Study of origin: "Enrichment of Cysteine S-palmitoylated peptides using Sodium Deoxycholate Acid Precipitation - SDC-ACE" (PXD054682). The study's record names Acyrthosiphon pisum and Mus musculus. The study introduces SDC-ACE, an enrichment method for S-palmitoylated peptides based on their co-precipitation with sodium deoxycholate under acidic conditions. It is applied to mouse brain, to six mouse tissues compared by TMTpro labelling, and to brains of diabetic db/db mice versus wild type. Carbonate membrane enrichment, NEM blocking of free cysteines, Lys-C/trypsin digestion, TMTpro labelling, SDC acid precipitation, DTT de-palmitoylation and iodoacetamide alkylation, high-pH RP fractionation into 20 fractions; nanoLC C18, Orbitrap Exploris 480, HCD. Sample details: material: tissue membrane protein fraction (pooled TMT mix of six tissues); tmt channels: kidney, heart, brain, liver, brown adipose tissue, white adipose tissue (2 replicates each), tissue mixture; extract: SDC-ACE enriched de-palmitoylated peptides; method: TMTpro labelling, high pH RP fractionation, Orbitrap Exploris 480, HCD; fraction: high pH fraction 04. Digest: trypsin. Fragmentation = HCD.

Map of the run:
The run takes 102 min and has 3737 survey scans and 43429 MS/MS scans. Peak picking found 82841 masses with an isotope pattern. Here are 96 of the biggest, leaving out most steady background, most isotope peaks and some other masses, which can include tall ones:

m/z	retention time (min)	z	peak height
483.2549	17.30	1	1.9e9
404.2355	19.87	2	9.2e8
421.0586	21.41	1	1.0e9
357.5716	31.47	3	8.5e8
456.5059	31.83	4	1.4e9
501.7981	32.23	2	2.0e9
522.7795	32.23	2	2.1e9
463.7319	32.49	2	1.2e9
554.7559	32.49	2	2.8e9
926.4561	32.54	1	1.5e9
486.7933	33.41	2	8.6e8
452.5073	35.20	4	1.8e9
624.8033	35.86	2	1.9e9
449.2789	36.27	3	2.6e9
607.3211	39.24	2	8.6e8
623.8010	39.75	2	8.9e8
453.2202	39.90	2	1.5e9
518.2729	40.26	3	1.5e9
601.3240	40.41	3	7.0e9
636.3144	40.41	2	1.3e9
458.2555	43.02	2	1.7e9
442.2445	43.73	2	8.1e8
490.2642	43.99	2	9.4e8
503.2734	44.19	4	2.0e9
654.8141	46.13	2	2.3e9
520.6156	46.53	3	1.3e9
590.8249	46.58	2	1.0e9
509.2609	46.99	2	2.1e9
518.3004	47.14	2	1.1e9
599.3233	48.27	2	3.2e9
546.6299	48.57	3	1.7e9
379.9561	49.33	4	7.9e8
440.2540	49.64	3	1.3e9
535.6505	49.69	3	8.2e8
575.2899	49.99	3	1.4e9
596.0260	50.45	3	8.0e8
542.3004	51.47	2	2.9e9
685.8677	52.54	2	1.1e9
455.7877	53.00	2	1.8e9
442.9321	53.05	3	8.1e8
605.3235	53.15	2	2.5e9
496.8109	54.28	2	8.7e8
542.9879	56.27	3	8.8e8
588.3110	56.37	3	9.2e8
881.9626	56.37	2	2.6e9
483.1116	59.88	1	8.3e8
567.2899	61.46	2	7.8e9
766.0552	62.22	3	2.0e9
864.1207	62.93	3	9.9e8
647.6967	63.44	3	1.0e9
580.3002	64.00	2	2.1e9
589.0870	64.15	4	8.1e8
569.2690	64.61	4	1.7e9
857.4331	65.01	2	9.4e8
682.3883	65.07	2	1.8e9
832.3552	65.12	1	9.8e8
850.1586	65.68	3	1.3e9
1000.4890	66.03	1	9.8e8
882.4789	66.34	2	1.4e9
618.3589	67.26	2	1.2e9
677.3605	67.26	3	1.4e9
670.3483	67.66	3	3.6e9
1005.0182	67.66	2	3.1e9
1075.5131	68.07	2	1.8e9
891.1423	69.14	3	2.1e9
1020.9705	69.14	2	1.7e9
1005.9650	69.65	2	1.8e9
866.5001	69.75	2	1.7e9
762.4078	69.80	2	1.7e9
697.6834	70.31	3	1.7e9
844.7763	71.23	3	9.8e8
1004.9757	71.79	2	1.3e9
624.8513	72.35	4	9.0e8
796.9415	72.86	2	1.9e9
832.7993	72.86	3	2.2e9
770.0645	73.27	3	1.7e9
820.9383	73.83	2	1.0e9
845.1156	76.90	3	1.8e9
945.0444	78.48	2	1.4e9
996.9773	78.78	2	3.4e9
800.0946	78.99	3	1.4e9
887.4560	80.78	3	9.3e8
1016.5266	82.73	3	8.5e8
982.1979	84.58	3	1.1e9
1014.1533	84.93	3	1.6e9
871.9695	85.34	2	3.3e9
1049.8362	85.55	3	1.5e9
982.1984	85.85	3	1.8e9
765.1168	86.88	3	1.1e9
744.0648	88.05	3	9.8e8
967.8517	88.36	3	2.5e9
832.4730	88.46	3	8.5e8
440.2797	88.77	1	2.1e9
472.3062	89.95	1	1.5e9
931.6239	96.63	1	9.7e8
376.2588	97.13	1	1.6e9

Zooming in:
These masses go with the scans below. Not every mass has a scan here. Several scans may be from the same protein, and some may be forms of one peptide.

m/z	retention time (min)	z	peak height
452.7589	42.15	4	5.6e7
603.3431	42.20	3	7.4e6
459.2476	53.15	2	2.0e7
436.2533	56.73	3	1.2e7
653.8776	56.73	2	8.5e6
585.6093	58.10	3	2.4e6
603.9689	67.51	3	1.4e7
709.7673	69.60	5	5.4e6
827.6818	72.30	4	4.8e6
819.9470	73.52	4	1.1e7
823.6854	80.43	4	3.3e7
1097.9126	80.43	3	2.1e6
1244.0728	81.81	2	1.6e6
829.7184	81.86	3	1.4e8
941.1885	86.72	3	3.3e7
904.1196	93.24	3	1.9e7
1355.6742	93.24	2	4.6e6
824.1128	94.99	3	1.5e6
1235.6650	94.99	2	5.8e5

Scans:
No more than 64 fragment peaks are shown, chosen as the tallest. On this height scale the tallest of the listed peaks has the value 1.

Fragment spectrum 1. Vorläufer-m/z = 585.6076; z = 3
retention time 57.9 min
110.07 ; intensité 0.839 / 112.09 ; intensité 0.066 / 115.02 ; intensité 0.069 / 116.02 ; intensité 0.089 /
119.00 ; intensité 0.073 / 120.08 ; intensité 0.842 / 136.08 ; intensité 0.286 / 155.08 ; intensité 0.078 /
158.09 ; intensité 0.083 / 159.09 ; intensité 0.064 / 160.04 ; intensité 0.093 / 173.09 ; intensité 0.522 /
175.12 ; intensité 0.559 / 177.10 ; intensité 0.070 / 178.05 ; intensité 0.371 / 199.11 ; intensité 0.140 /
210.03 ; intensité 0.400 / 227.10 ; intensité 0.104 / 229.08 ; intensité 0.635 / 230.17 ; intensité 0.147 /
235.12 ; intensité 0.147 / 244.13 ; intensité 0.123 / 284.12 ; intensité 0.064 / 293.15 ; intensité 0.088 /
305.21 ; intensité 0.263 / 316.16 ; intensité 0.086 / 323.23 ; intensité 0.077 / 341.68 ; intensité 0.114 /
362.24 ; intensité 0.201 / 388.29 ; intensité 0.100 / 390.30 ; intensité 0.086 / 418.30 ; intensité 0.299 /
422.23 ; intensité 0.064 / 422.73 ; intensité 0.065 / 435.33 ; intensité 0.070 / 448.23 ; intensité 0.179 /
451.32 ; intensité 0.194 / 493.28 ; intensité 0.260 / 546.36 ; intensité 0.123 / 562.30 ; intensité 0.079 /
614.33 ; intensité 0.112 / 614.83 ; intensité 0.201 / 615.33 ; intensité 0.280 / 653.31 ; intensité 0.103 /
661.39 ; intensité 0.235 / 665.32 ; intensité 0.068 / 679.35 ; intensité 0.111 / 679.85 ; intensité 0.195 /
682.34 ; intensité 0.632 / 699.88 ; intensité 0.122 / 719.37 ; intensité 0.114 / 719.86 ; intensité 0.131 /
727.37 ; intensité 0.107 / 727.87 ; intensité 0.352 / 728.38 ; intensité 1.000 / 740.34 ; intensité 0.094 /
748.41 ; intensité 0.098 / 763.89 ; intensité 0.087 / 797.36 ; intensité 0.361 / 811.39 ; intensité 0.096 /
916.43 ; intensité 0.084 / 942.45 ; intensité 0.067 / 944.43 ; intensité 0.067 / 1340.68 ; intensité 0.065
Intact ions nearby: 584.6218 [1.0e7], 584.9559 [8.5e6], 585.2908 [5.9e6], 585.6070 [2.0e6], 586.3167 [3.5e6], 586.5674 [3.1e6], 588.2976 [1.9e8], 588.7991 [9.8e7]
Ions assigned: 110.07: immonium H, 112.09: immonium R-NH3, 120.08: immonium F, 158.09: y1-NH3, 159.09: immonium W, 175.12: y1, 293.15: y4++, 305.21: cleaved tag, 341.68: y5++, 362.24: b1, 448.23: y3, 493.28: b2, 653.31: b3, 665.32: y5-NH3, 682.34: y5, 740.34: b4, 797.36: b5, 811.39: y6, 916.43: a6, 944.43: b6
Plausible peptides:
1) (+304.21)-GMC(+57.02)SGFEPHSWR | 99%
Protein: LIM and cysteine-rich domains protein 1 (Lmcd1, Q8VEE1)

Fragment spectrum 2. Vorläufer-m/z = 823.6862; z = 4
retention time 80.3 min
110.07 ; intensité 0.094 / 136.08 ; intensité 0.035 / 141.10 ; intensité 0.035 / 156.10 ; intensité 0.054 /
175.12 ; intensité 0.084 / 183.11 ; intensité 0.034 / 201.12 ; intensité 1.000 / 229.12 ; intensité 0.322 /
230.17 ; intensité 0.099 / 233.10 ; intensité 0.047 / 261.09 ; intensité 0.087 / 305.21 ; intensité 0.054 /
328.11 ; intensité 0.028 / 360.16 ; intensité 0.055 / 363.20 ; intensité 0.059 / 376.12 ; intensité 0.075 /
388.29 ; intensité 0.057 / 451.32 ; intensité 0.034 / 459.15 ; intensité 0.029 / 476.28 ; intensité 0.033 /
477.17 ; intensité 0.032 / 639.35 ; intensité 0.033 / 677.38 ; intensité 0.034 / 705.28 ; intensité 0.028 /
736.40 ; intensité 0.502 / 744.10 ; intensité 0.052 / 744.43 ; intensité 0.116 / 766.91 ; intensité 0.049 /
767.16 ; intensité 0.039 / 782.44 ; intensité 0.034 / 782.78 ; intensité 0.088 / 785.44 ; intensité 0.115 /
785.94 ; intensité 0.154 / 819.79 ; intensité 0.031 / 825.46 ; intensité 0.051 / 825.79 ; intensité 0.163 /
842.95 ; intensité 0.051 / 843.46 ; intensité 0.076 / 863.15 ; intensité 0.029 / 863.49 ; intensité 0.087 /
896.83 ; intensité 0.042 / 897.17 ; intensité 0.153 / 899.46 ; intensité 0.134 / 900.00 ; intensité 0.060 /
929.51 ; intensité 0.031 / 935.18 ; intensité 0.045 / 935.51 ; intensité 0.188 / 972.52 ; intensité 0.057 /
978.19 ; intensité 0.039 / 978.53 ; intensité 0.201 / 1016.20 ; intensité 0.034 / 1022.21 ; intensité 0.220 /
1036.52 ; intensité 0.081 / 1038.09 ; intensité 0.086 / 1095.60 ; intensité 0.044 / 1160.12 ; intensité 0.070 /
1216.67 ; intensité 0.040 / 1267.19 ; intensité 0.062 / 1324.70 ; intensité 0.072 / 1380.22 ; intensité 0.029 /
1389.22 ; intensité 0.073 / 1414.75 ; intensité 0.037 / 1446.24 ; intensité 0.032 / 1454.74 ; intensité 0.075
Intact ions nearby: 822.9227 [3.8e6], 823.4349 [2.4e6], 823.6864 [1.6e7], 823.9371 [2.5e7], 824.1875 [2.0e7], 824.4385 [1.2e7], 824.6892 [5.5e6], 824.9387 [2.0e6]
Ions assigned: 110.07: immonium H, 136.08: immonium Y, 175.12: y1, 201.12: a2, 229.12: b2, 233.10: int ME-CO, 261.09: int ME, 305.21: cleaved tag, 360.16: b3, 363.20: y3, 376.12: int MED, 476.28: y4, 477.17: int MEDT, 639.35: y5, 677.38: int EDK(+304.21), 705.28: b6, 736.40: y6, 744.10: y13+++, 744.43: y13+++ isotope, 782.44: y14+++, 782.78: y14+++ isotope, 785.44: y10++, 785.94: y10++ isotope, 825.46: y15+++, 842.95: y11++, 843.46: y11++ isotope, 863.15: y16+++, 863.49: y16+++ isotope, 896.83: y17+++, 899.46: y7, 935.18: y18+++, 978.19: y19+++, 1036.52: y8
Plausible peptides:
1) DIMEDTIEDK(+304.21)LDTK(+304.21)HYPYISTR | 99%
Protein: Syntaxin-binding protein 1 (Stxbp1, O08599)

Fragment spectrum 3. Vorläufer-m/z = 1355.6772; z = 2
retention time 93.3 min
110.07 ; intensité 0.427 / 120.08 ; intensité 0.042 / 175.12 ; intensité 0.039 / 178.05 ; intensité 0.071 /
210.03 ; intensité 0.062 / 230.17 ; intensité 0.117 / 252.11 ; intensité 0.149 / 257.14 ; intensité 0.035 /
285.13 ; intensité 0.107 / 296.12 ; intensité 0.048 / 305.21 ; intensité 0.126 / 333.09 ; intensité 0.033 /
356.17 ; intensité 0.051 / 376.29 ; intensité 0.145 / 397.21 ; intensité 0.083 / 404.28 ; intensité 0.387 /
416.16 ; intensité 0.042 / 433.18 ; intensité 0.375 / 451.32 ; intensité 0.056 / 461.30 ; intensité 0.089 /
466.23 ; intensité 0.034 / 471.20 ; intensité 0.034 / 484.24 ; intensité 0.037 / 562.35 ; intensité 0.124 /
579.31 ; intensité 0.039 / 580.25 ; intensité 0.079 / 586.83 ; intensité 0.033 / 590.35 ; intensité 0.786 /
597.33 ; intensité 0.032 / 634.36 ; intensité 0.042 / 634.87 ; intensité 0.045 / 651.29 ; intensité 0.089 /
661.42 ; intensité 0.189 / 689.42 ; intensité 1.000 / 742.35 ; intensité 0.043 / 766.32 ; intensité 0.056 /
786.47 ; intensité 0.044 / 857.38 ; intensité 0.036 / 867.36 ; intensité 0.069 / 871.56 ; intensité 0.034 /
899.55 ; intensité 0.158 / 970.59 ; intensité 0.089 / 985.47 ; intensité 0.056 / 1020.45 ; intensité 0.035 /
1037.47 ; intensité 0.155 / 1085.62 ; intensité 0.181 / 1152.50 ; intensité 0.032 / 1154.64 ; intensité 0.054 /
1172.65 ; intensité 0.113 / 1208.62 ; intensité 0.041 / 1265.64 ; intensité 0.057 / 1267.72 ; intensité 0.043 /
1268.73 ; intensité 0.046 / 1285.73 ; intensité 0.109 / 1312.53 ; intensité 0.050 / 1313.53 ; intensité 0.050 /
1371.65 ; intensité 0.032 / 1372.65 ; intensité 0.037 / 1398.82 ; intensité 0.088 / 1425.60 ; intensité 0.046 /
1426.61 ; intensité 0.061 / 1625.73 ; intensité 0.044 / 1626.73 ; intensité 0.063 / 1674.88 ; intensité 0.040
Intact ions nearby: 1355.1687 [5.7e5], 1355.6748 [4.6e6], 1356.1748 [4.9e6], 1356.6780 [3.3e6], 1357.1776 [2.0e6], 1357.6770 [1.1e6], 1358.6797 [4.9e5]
Ions assigned: 110.07: immonium H, 120.08: immonium F, 252.11: int HN, 257.14: int FH-CO, 285.13: int FH, 296.12: y2, 305.21: cleaved tag, 333.09: int C(+57.02)DG, 356.17: int AFH, 376.29: a1, 397.21: int PLAD, 404.28: b1, 416.16: y3-NH3, 433.18: y3, 461.30: b2, 471.20: int DAFH, 484.24: int PLADS, 562.35: a3, 580.25: y4, 590.35: b3, 597.33: int PLADSI, 651.29: y5, 661.42: a4, 689.42: b4, 766.32: y6, 786.47: b5, 867.36: y7, 871.56: a6, 899.55: b6, 970.59: b7, 1020.45: y9-NH3, 1037.47: y9, 1085.62: b8, 1152.50: y10, 1154.64: b9-H2O, 1172.65: b9, 1267.72: b10-H2O, 1268.73: b10-H2O isotope, 1285.73: b10, 1312.53: y11, 1313.53: y11 isotope, 1398.82: b11, 1425.60: y12, 1426.61: y12 isotope, 1625.73: y14, 1626.73: y14 isotope
Plausible peptides:
1) (+304.21)-VGEVPLADSILC(+57.02)DGLTDAFHNY | 99%
Protein: Acetyl-Coenzyme A acetyltransferase 3 (Acat3, Q80X81)

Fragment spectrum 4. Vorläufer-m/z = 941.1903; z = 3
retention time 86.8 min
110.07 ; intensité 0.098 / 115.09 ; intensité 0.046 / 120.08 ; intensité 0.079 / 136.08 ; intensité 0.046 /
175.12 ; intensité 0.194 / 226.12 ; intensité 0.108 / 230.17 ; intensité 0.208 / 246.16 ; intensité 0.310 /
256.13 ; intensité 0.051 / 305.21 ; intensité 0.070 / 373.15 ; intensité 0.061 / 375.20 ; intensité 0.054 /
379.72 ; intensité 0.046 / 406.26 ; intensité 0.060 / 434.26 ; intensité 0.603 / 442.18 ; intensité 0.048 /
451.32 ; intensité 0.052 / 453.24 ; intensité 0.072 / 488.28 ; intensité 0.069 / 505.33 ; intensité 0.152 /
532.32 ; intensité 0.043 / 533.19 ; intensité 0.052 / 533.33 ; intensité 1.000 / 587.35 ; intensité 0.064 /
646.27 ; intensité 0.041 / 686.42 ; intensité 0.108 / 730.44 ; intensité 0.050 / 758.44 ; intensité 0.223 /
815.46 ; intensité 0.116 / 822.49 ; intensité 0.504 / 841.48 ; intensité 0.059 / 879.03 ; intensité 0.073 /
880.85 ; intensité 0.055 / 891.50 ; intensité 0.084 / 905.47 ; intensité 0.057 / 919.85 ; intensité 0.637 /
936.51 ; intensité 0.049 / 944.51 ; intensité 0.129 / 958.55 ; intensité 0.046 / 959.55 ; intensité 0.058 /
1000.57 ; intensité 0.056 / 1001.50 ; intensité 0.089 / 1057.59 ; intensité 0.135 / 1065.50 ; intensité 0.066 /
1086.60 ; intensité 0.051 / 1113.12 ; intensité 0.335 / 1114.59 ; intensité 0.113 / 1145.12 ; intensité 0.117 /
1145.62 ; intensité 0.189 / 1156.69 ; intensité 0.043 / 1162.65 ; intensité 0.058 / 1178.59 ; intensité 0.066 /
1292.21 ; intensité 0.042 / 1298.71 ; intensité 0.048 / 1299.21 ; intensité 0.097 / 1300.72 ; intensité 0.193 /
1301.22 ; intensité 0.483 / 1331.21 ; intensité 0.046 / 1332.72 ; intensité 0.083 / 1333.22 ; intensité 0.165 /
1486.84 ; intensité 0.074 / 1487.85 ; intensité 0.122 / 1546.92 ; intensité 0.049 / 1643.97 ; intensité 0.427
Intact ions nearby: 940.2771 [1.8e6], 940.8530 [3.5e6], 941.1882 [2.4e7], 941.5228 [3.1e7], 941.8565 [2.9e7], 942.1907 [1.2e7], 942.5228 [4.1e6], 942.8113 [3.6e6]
Ions assigned: 175.12: y1, 226.12: int PQ, 246.16: y2, 305.21: cleaved tag, 373.15: int PQM(+15.99), 375.20: y3, 406.26: a1, 434.26: b1, 488.28: y4, 505.33: a2, 533.19: int PQM(+15.99)C(+57.02), 533.33: b2, 587.35: y5, 646.27: int PQM(+15.99)C(+57.02)I, 686.42: y6, 730.44: a4, 758.44: b4, 815.46: y7, 822.49: y12++, 841.48: b5-CH4SO, 879.03: y13++, 905.47: b5, 919.85: p-CH4SO+++, 944.51: y8, 958.55: int PGK(+304.21)IEE, 1001.50: b6-CH4SO, 1057.59: y9, 1065.50: b6, 1113.12: y17-CH4SO++, 1114.59: b7-CH4SO, 1145.12: y17++, 1145.62: y17++ isotope, 1178.59: b7, 1546.92: y11, 1643.97: y12
Plausible peptides:
1) (+304.21)-EVPQM(+15.99)C(+57.02)IPGK(+304.21)IEEVVLEAR | 99%
Protein: Glycogen debranching enzyme (Agl, F8VPN4)

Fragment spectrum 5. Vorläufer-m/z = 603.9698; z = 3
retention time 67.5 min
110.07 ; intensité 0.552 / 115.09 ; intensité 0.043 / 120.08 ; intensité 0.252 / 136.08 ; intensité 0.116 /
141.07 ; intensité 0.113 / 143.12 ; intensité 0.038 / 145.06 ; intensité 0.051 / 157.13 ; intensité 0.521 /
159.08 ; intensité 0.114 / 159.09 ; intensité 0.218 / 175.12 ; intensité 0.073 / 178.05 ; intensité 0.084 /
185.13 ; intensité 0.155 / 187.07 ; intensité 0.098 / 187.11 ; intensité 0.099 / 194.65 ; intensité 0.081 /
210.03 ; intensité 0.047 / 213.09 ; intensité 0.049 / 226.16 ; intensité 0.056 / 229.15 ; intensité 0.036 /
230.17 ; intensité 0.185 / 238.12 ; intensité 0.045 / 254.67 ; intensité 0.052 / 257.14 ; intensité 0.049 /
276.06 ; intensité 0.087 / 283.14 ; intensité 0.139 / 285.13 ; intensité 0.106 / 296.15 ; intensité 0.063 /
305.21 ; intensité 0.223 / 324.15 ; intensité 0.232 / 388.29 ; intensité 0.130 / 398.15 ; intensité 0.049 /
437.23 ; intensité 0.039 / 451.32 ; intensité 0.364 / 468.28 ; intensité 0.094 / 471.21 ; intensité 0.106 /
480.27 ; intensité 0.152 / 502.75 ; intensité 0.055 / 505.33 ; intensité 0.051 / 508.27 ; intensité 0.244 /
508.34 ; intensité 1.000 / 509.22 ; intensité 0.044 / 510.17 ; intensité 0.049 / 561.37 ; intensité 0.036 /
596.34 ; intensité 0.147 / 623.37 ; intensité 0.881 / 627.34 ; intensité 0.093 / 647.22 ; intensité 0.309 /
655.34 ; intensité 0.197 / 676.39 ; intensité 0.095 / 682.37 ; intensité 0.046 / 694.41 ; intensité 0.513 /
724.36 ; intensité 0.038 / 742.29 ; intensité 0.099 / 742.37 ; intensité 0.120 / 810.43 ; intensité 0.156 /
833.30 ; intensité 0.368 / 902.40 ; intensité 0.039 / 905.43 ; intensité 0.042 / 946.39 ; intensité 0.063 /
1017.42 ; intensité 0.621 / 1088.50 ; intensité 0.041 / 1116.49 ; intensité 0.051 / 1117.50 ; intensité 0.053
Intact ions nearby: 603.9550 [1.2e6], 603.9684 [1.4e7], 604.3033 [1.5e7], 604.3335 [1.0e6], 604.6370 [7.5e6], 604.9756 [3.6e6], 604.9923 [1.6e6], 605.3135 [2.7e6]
Ions assigned: 110.07: immonium H, 120.08: immonium F, 157.13: a2, 159.08: int AD-CO, 159.09: immonium W, 185.13: b2, 187.07: int AD, 226.16: y1++, 254.67: y2++, 257.14: int HF-CO, 276.06: int C(+57.02)D, 285.13: int HF, 296.15: int WH-CO, 305.21: cleaved tag, 324.15: int WH, 437.23: int LWH, 451.32: y1, 471.21: int WHF, 480.27: a4, 508.27: b4, 508.34: y2, 509.22: b8++, 510.17: int FSC(+57.02)D, 623.37: y3, 627.34: a5, 655.34: b5, 676.39: y4-H2O, 694.41: y4, 724.36: b6-H2O, 742.37: b6, 902.40: b7, 1017.42: b8, 1088.50: a9, 1116.49: b9, 1117.50: b9 isotope
Plausible peptides:
1) ALWHFSC(+57.02)DVADGK(+304.21) | 99%
Protein: Glycogen debranching enzyme (Agl, F8VPN4)

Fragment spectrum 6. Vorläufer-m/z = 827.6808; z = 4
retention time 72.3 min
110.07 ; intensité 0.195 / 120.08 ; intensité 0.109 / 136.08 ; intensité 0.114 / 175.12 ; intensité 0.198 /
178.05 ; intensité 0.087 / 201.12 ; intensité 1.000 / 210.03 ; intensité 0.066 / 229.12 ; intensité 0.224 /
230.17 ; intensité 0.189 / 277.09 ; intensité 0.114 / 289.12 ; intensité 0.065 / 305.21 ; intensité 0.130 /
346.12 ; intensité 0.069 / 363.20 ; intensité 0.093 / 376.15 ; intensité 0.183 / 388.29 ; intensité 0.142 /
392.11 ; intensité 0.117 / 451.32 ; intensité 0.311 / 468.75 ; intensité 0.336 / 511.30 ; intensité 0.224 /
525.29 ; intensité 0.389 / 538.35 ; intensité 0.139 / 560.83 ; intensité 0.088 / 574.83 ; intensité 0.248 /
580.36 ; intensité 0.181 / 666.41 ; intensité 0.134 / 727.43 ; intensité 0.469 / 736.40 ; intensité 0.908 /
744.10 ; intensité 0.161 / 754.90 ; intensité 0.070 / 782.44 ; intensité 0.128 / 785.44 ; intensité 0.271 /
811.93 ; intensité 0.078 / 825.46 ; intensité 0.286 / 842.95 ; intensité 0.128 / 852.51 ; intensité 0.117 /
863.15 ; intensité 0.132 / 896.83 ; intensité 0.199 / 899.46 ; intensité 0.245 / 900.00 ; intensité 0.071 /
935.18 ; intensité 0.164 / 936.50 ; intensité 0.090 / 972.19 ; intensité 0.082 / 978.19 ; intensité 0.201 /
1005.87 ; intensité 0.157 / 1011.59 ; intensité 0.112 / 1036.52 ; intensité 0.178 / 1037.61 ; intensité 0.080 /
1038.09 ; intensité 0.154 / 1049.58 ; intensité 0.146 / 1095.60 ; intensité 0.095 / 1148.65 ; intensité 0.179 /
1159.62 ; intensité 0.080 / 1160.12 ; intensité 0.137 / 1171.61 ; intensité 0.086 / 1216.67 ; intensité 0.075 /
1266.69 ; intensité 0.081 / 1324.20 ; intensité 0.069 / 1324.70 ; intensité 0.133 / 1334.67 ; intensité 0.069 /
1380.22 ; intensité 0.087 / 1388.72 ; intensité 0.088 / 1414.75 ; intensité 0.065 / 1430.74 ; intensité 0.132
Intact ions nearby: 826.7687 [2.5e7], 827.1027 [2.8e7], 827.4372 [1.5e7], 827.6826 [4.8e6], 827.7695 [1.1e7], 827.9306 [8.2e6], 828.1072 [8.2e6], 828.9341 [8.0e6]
Relative to scan 2, the neutral mass is about 15.98 Da heavier. Recurring here: scan 2's y11++, y13+++, y14+++, y15+++, y16+++, y17+++, y18+++ and y19+++.
Ions assigned: 110.07: immonium H, 136.08: immonium Y, 175.12: y1, 201.12: a2, 229.12: b2, 277.09: int M(+15.99)E, 305.21: cleaved tag, 363.20: y3, 376.15: b3, 392.11: int M(+15.99)ED, 736.40: y6, 744.10: y13+++, 782.44: y14+++, 785.44: y10++, 825.46: y15+++, 842.95: y11++, 863.15: y16+++, 896.83: y17+++, 899.46: y7, 935.18: y18+++, 978.19: y19+++, 1036.52: y8
Plausible peptides:
1) DIM(+15.99)EDTIEDK(+304.21)LDTK(+304.21)HYPYISTR | 99%
Protein: Syntaxin-binding protein 1 (Stxbp1, O08599)

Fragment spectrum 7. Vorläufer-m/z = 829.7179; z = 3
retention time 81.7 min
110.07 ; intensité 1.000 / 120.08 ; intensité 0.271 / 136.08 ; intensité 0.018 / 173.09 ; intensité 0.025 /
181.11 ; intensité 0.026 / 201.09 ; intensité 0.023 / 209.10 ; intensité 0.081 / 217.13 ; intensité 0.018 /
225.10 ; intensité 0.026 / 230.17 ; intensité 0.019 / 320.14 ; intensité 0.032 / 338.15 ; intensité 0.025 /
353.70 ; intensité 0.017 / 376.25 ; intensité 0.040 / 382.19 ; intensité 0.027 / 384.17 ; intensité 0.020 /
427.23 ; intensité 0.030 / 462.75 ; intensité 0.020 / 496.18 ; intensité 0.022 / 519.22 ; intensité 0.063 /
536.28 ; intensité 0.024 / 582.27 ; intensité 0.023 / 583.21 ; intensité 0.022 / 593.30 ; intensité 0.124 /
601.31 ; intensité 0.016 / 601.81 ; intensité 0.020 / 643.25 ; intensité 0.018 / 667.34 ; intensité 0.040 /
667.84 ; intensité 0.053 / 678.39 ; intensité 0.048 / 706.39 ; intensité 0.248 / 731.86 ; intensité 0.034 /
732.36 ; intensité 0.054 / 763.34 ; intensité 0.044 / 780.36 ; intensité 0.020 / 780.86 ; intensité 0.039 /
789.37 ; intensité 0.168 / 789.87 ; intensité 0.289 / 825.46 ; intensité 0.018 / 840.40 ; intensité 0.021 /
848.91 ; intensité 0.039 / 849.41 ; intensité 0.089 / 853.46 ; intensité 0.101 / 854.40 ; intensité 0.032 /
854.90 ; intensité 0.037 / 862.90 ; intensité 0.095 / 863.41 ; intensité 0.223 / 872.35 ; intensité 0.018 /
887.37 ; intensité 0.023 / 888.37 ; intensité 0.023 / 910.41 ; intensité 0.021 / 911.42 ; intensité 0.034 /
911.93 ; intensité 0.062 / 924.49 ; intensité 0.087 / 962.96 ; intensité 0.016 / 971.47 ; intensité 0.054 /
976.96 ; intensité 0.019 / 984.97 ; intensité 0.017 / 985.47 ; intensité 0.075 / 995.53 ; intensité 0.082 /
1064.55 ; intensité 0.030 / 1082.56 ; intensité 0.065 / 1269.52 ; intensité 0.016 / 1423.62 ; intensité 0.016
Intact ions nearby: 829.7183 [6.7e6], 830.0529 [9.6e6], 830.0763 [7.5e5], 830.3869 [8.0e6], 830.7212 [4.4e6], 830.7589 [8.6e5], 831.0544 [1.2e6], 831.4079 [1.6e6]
Ions assigned: 110.07: immonium H, 120.08: immonium F, 136.08: immonium Y, 173.09: int AE-CO, 181.11: int HA-CO, 201.09: int AE, 209.10: int HA, 225.10: int SH, 320.14: int HAE-H2O, 338.15: int HAE, 376.25: b1, 382.19: int PFH, 496.18: int HNED, 519.22: y4, 536.28: b2, 582.27: int PFHAE, 593.30: b3, 601.31: b9-H2O++, 601.81: b9-H2O++ isotope, 667.34: b10++, 667.84: b10++ isotope, 678.39: a4, 706.39: b4, 731.86: b11++, 732.36: b11++ isotope, 763.34: y6, 780.36: b12-H2O++, 780.86: b12-NH3++, 789.37: b12++, 789.87: b12++ isotope, 825.46: a5, 853.46: b5, 854.40: b13-NH3++, 854.90: b13-NH3++ isotope, 862.90: b13++, 910.41: y7, 911.42: b14++, 911.93: b14++ isotope, 924.49: b6, 984.97: b15++, 995.53: b7, 1064.55: b8-H2O, 1082.56: b8
Plausible peptides:
1) (+304.21)-AC(+57.02)GLFAASHNEDFPFHAEY | 99%
Protein: aldose reductase (Akr1b10, Q8BIV6)

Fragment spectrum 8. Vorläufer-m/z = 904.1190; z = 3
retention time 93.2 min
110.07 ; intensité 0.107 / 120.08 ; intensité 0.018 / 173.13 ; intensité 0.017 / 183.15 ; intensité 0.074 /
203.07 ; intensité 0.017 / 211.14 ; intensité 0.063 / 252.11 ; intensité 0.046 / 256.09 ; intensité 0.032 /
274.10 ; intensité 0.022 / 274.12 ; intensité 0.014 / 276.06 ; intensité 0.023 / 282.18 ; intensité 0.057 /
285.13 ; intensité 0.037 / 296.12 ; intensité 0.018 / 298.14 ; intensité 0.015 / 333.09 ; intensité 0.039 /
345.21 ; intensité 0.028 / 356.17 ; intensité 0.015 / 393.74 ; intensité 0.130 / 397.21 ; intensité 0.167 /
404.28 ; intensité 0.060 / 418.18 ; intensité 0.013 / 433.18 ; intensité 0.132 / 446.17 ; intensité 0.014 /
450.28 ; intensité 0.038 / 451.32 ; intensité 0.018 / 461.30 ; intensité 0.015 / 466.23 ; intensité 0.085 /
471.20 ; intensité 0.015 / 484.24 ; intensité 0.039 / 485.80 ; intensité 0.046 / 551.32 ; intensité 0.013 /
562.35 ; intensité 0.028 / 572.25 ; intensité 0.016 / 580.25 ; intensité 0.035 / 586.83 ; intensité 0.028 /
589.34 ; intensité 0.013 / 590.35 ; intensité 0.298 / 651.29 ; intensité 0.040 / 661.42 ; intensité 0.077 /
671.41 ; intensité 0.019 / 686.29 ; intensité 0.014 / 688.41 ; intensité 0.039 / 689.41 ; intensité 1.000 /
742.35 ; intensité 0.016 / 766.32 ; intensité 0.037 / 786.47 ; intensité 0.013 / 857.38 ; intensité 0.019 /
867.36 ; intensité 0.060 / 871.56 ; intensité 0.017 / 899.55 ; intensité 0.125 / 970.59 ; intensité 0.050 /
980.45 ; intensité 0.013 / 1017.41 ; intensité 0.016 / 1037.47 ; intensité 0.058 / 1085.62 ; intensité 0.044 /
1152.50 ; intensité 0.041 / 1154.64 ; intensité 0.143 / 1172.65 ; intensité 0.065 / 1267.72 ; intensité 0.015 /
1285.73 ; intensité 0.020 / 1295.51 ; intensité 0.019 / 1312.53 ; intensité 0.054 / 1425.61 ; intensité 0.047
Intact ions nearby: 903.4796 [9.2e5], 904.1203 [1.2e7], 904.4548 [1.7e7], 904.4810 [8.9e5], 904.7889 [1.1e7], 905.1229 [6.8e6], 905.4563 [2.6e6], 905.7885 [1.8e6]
The same neutral mass as scan 3, at another charge and at about the same time. Recurring here: that scan's y4, y5, y6, y7, y9, y10, y11 and y12.
Ions assigned: 110.07: immonium H, 120.08: immonium F, 183.15: int PL-CO, 203.07: int DS, 211.14: int PL, 252.11: int HN, 256.09: int ADS-H2O, 274.10: int ADS, 274.12: int LC(+57.02), 276.06: int C(+57.02)D, 282.18: int PLA, 285.13: int FH, 296.12: y2, 333.09: int C(+57.02)DG, 356.17: int AFH, 397.21: int PLAD, 404.28: b1, 433.18: y3, 446.17: int LC(+57.02)DG, 461.30: b2, 471.20: int DAFH, 484.24: int PLADS, 562.35: a3, 580.25: y4, 590.35: b3, 651.29: y5, 661.42: a4, 671.41: b4-H2O, 689.41: b4, 766.32: y6, 786.47: b5, 867.36: y7, 871.56: a6, 899.55: b6, 970.59: b7, 980.45: y8, 1037.47: y9, 1085.62: b8, 1152.50: y10, 1154.64: b9-H2O, 1172.65: b9, 1267.72: b10-H2O, 1285.73: b10, 1295.51: y11-NH3, 1312.53: y11, 1425.61: y12
Plausible peptides:
1) (+304.21)-VGEVPLADSILC(+57.02)DGLTDAFHNY | 99%
Protein: Acetyl-Coenzyme A acetyltransferase 3 (Acat3, Q80X81)

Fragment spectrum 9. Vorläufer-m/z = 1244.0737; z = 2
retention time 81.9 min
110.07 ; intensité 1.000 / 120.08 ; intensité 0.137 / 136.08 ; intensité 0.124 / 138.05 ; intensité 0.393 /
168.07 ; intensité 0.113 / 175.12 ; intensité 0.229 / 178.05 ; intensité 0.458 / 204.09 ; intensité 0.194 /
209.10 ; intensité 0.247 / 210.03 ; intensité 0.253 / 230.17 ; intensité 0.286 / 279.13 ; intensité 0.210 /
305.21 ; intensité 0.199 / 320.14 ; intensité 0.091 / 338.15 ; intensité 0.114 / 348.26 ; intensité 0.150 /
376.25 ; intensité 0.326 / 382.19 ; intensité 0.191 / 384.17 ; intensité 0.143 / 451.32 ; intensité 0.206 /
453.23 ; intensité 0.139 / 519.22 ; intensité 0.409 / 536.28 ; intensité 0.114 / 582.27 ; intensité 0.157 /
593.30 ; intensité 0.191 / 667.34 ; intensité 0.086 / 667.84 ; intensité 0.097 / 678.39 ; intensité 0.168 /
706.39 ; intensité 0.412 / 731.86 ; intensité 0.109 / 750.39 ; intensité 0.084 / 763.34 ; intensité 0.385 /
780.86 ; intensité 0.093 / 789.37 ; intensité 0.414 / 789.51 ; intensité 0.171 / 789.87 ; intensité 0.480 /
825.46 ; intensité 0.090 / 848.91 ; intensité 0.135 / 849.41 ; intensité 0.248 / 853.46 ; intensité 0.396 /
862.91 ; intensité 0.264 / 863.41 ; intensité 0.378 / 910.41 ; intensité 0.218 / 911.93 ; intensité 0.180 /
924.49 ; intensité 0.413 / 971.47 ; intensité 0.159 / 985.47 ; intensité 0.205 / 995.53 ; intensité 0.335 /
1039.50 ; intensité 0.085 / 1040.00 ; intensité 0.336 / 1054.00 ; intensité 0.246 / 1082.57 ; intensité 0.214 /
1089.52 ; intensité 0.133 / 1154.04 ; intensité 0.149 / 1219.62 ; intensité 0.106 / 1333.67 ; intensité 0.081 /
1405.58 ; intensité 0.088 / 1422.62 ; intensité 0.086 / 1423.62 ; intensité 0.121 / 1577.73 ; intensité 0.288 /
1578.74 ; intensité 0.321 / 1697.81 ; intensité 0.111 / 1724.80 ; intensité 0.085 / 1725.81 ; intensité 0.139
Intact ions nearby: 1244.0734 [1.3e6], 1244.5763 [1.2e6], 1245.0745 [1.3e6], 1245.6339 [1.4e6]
Same neutral mass as scan 7, at another charge and at about the same time. Recurring here: scan 7's b8, b10++, b11++, b12++, b13++, y4, y6 and y7.
Ions assigned: 110.07: immonium H, 120.08: immonium F, 136.08: immonium Y, 209.10: int HA, 305.21: cleaved tag, 320.14: int HAE-H2O, 338.15: int HAE, 348.26: a1, 376.25: b1, 382.19: int PFH, 453.23: int PFHA, 519.22: y4, 536.28: b2, 582.27: int PFHAE, 593.30: b3, 667.34: b10++, 667.84: b10++ isotope, 678.39: a4, 706.39: b4, 731.86: b11++, 763.34: y6, 780.86: b12-NH3++, 789.37: b12++, 789.87: b12++ isotope, 825.46: a5, 853.46: b5, 862.91: b13++, 863.41: b13++ isotope, 910.41: y7, 924.49: b6, 995.53: b7, 1082.57: b8, 1219.62: b9, 1333.67: b10, 1405.58: y11, 1577.73: b12, 1578.74: b12 isotope, 1724.80: b13, 1725.81: b13 isotope
Plausible peptides:
1) (+304.21)-AC(+57.02)GLFAASHNEDFPFHAEY | 99%
Protein: aldose reductase (Akr1b10, Q8BIV6)

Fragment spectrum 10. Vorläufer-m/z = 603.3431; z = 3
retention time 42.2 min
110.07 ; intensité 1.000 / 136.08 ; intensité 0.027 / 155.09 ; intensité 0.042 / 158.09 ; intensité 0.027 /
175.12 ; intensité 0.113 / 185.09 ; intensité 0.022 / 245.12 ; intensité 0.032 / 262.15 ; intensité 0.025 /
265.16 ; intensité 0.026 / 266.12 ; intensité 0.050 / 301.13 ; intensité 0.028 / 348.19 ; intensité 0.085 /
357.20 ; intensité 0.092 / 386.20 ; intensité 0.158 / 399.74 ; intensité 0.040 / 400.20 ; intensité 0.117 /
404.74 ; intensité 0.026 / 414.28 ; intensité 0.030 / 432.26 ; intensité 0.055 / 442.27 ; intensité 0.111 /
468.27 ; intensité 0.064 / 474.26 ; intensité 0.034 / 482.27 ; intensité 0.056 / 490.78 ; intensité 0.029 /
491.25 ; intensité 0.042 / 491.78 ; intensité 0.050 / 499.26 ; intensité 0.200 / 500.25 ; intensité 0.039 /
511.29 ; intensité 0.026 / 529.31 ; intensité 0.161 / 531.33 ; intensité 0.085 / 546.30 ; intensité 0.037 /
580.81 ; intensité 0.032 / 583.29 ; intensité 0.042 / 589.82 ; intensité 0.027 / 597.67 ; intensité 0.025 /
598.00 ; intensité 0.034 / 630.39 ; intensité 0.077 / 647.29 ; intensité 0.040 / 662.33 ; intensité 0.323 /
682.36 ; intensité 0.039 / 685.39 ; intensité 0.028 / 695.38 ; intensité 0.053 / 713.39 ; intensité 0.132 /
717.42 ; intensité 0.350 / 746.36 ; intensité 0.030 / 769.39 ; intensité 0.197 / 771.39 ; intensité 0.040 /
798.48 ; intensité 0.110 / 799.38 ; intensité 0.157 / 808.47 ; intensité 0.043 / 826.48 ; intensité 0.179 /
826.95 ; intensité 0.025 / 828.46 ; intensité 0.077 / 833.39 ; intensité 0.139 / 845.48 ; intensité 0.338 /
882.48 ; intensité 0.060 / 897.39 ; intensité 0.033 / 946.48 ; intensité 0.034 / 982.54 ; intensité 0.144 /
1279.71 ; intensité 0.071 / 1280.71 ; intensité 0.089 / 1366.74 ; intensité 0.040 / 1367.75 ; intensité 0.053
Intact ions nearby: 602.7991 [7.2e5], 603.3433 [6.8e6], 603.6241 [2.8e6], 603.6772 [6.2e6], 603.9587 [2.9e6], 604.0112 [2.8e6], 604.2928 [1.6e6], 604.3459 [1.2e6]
Ions assigned: 110.07: immonium H, 158.09: y1-NH3, 175.12: y1, 185.09: int SP, 245.12: y2-NH3, 262.15: y2, 265.16: b2++, 266.12: int HQ, 348.19: b4-H2O++, 357.20: b4++, 404.74: b5-H2O++, 414.28: a1, 432.26: y4, 442.27: b1, 482.27: b6++, 491.78: y9++, 511.29: b2-H2O, 529.31: b2, 531.33: y5, 546.30: b7++, 580.81: b8-H2O++, 589.82: b8++, 597.67: p-NH3+++, 598.00: p-NH3+++ isotope, 630.39: y6, 685.39: a4, 695.38: b4-H2O, 713.39: b4, 717.42: y7, 798.48: a5, 808.47: b5-H2O, 826.48: b5, 828.46: y8-NH3, 845.48: y8, 982.54: y9, 1279.71: y12, 1280.71: y12 isotope, 1366.74: y13, 1367.75: y13 isotope
Plausible peptides:
1) (+304.21)-HSPSIHQSVVAVSR | 99%
Protein: Glycogen debranching enzyme (Agl, F8VPN4)

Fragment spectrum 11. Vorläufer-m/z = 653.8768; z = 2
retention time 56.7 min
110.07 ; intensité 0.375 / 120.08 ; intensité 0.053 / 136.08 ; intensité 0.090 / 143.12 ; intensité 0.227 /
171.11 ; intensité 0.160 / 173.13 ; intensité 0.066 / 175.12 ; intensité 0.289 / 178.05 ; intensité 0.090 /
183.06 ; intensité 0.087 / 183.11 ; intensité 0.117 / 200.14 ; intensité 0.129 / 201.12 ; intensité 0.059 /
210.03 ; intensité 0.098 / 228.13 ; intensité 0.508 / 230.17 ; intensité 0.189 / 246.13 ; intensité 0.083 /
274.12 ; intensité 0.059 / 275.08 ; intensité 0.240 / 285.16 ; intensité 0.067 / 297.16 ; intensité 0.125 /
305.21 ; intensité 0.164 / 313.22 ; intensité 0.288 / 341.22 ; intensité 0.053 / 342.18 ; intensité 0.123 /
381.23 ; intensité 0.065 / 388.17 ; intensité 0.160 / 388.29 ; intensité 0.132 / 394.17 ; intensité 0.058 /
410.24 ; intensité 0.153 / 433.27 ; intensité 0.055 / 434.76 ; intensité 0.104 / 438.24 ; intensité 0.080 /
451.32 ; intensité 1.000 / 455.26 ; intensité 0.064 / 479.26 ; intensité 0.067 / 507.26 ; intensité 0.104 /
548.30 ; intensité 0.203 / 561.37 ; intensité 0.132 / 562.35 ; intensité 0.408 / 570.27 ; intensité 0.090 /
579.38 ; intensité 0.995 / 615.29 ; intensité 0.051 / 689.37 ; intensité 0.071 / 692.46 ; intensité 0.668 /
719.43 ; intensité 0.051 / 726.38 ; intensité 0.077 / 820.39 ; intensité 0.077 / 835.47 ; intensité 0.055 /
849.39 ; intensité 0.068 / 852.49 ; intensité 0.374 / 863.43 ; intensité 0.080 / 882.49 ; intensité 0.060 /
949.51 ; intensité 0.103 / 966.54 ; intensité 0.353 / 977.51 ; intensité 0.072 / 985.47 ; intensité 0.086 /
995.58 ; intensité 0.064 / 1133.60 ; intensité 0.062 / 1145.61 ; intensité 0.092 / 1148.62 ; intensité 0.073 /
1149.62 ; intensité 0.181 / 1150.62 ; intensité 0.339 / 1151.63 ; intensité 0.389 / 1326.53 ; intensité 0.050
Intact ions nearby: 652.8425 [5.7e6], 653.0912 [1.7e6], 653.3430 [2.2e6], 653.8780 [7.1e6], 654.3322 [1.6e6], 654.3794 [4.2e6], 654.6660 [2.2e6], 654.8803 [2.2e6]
Ions assigned: 110.07: immonium H, 136.08: immonium Y, 175.12: y1, 305.21: cleaved tag, 689.37: y5, 719.43: b4, 882.49: b5, 995.58: b6
Plausible peptides:
1) (+304.21)-LAETYLHR | 90%
Protein: Probable ATP-dependent RNA helicase DDX6 (Ddx6, P54823)

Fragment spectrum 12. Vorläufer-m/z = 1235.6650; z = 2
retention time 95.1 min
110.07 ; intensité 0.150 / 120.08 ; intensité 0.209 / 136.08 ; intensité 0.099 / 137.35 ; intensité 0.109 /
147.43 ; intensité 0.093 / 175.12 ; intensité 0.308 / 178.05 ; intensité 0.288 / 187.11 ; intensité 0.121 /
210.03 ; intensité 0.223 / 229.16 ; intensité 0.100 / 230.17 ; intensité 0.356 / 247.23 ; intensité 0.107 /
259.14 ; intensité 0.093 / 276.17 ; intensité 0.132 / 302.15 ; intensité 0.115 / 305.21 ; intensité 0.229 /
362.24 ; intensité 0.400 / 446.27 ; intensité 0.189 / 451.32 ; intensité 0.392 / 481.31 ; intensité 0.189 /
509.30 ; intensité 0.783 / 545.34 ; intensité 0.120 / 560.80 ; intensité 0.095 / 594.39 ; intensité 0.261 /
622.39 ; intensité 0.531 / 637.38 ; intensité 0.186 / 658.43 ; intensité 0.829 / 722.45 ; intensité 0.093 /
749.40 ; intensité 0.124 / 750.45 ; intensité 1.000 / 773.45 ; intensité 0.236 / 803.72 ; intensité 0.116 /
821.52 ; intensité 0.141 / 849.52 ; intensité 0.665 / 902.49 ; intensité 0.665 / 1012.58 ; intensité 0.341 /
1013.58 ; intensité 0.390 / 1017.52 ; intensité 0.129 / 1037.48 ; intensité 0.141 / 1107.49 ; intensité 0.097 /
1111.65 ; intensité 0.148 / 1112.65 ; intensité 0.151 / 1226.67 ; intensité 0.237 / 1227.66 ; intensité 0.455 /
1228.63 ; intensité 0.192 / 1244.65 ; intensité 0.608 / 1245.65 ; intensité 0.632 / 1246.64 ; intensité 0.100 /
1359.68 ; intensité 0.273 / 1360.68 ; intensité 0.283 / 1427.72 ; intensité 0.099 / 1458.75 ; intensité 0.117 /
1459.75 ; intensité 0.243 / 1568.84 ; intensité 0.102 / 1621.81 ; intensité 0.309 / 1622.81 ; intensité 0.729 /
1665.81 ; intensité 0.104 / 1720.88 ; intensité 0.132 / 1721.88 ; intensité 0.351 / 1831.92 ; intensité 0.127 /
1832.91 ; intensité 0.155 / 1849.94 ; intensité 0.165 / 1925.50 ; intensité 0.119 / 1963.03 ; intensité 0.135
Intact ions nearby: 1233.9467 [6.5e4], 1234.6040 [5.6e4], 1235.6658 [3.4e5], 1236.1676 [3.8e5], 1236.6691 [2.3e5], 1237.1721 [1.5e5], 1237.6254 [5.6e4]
Ions assigned: 120.08: immonium F, 136.08: immonium Y, 175.12: y1, 259.14: y2-NH3, 276.17: y2, 305.21: cleaved tag, 362.24: b1, 446.27: y4, 481.31: a2, 509.30: b2, 545.34: y5, 594.39: a3, 622.39: b3, 658.43: y6, 722.45: a4, 750.45: b4, 773.45: y7, 821.52: a5, 849.52: b5, 902.49: y8, 1012.58: b6, 1013.58: b6 isotope, 1017.52: y9, 1111.65: b7, 1112.65: b7 isotope, 1226.67: b8, 1244.65: y11, 1245.65: y11 isotope, 1359.68: y12, 1360.68: y12 isotope, 1458.75: y13, 1568.84: b11, 1621.81: y14, 1720.88: y15, 1831.92: y16-NH3
Plausible peptides:
1) (+304.21)-GFIQVYVDQVDEDIVAVTR | 99%
Protein: Glycogen debranching enzyme (Agl, F8VPN4)

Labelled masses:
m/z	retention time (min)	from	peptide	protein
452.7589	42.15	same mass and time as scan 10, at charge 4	(+304.21)-HSPSIHQSVVAVSR	Agl
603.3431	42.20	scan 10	(+304.21)-HSPSIHQSVVAVSR	Agl
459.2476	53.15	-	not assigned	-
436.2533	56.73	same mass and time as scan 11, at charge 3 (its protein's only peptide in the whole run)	(+304.21)-LAETYLHR	Ddx6 (rests on one peptide)
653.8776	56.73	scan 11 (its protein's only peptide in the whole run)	(+304.21)-LAETYLHR	Ddx6 (rests on one peptide)
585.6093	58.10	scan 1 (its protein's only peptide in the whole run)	(+304.21)-GMC(+57.02)SGFEPHSWR	Lmcd1 (rests on one peptide)
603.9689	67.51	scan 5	ALWHFSC(+57.02)DVADGK(+304.21)	Agl
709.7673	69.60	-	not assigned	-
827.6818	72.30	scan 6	DIM(+15.99)EDTIEDK(+304.21)LDTK(+304.21)HYPYISTR	Stxbp1
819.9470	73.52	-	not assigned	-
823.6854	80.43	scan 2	DIMEDTIEDK(+304.21)LDTK(+304.21)HYPYISTR	Stxbp1
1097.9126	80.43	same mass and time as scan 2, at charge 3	DIMEDTIEDK(+304.21)LDTK(+304.21)HYPYISTR	Stxbp1
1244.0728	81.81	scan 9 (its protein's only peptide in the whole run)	(+304.21)-AC(+57.02)GLFAASHNEDFPFHAEY	Akr1b10 (rests on one peptide)
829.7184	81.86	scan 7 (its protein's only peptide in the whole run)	(+304.21)-AC(+57.02)GLFAASHNEDFPFHAEY	Akr1b10 (rests on one peptide)
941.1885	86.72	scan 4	(+304.21)-EVPQM(+15.99)C(+57.02)IPGK(+304.21)IEEVVLEAR	Agl
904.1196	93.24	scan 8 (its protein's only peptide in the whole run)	(+304.21)-VGEVPLADSILC(+57.02)DGLTDAFHNY	Acat3 (rests on one peptide)
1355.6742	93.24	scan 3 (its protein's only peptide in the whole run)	(+304.21)-VGEVPLADSILC(+57.02)DGLTDAFHNY	Acat3 (rests on one peptide)
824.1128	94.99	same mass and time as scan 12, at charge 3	(+304.21)-GFIQVYVDQVDEDIVAVTR	Agl
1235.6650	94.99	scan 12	(+304.21)-GFIQVYVDQVDEDIVAVTR	Agl

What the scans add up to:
- Scans 4, 5, 10 and 12: 4 peptides of Glycogen debranching enzyme (Agl, F8VPN4). These scans cover residues 253-265, 716-748 and 762-780 of its 1532 residues.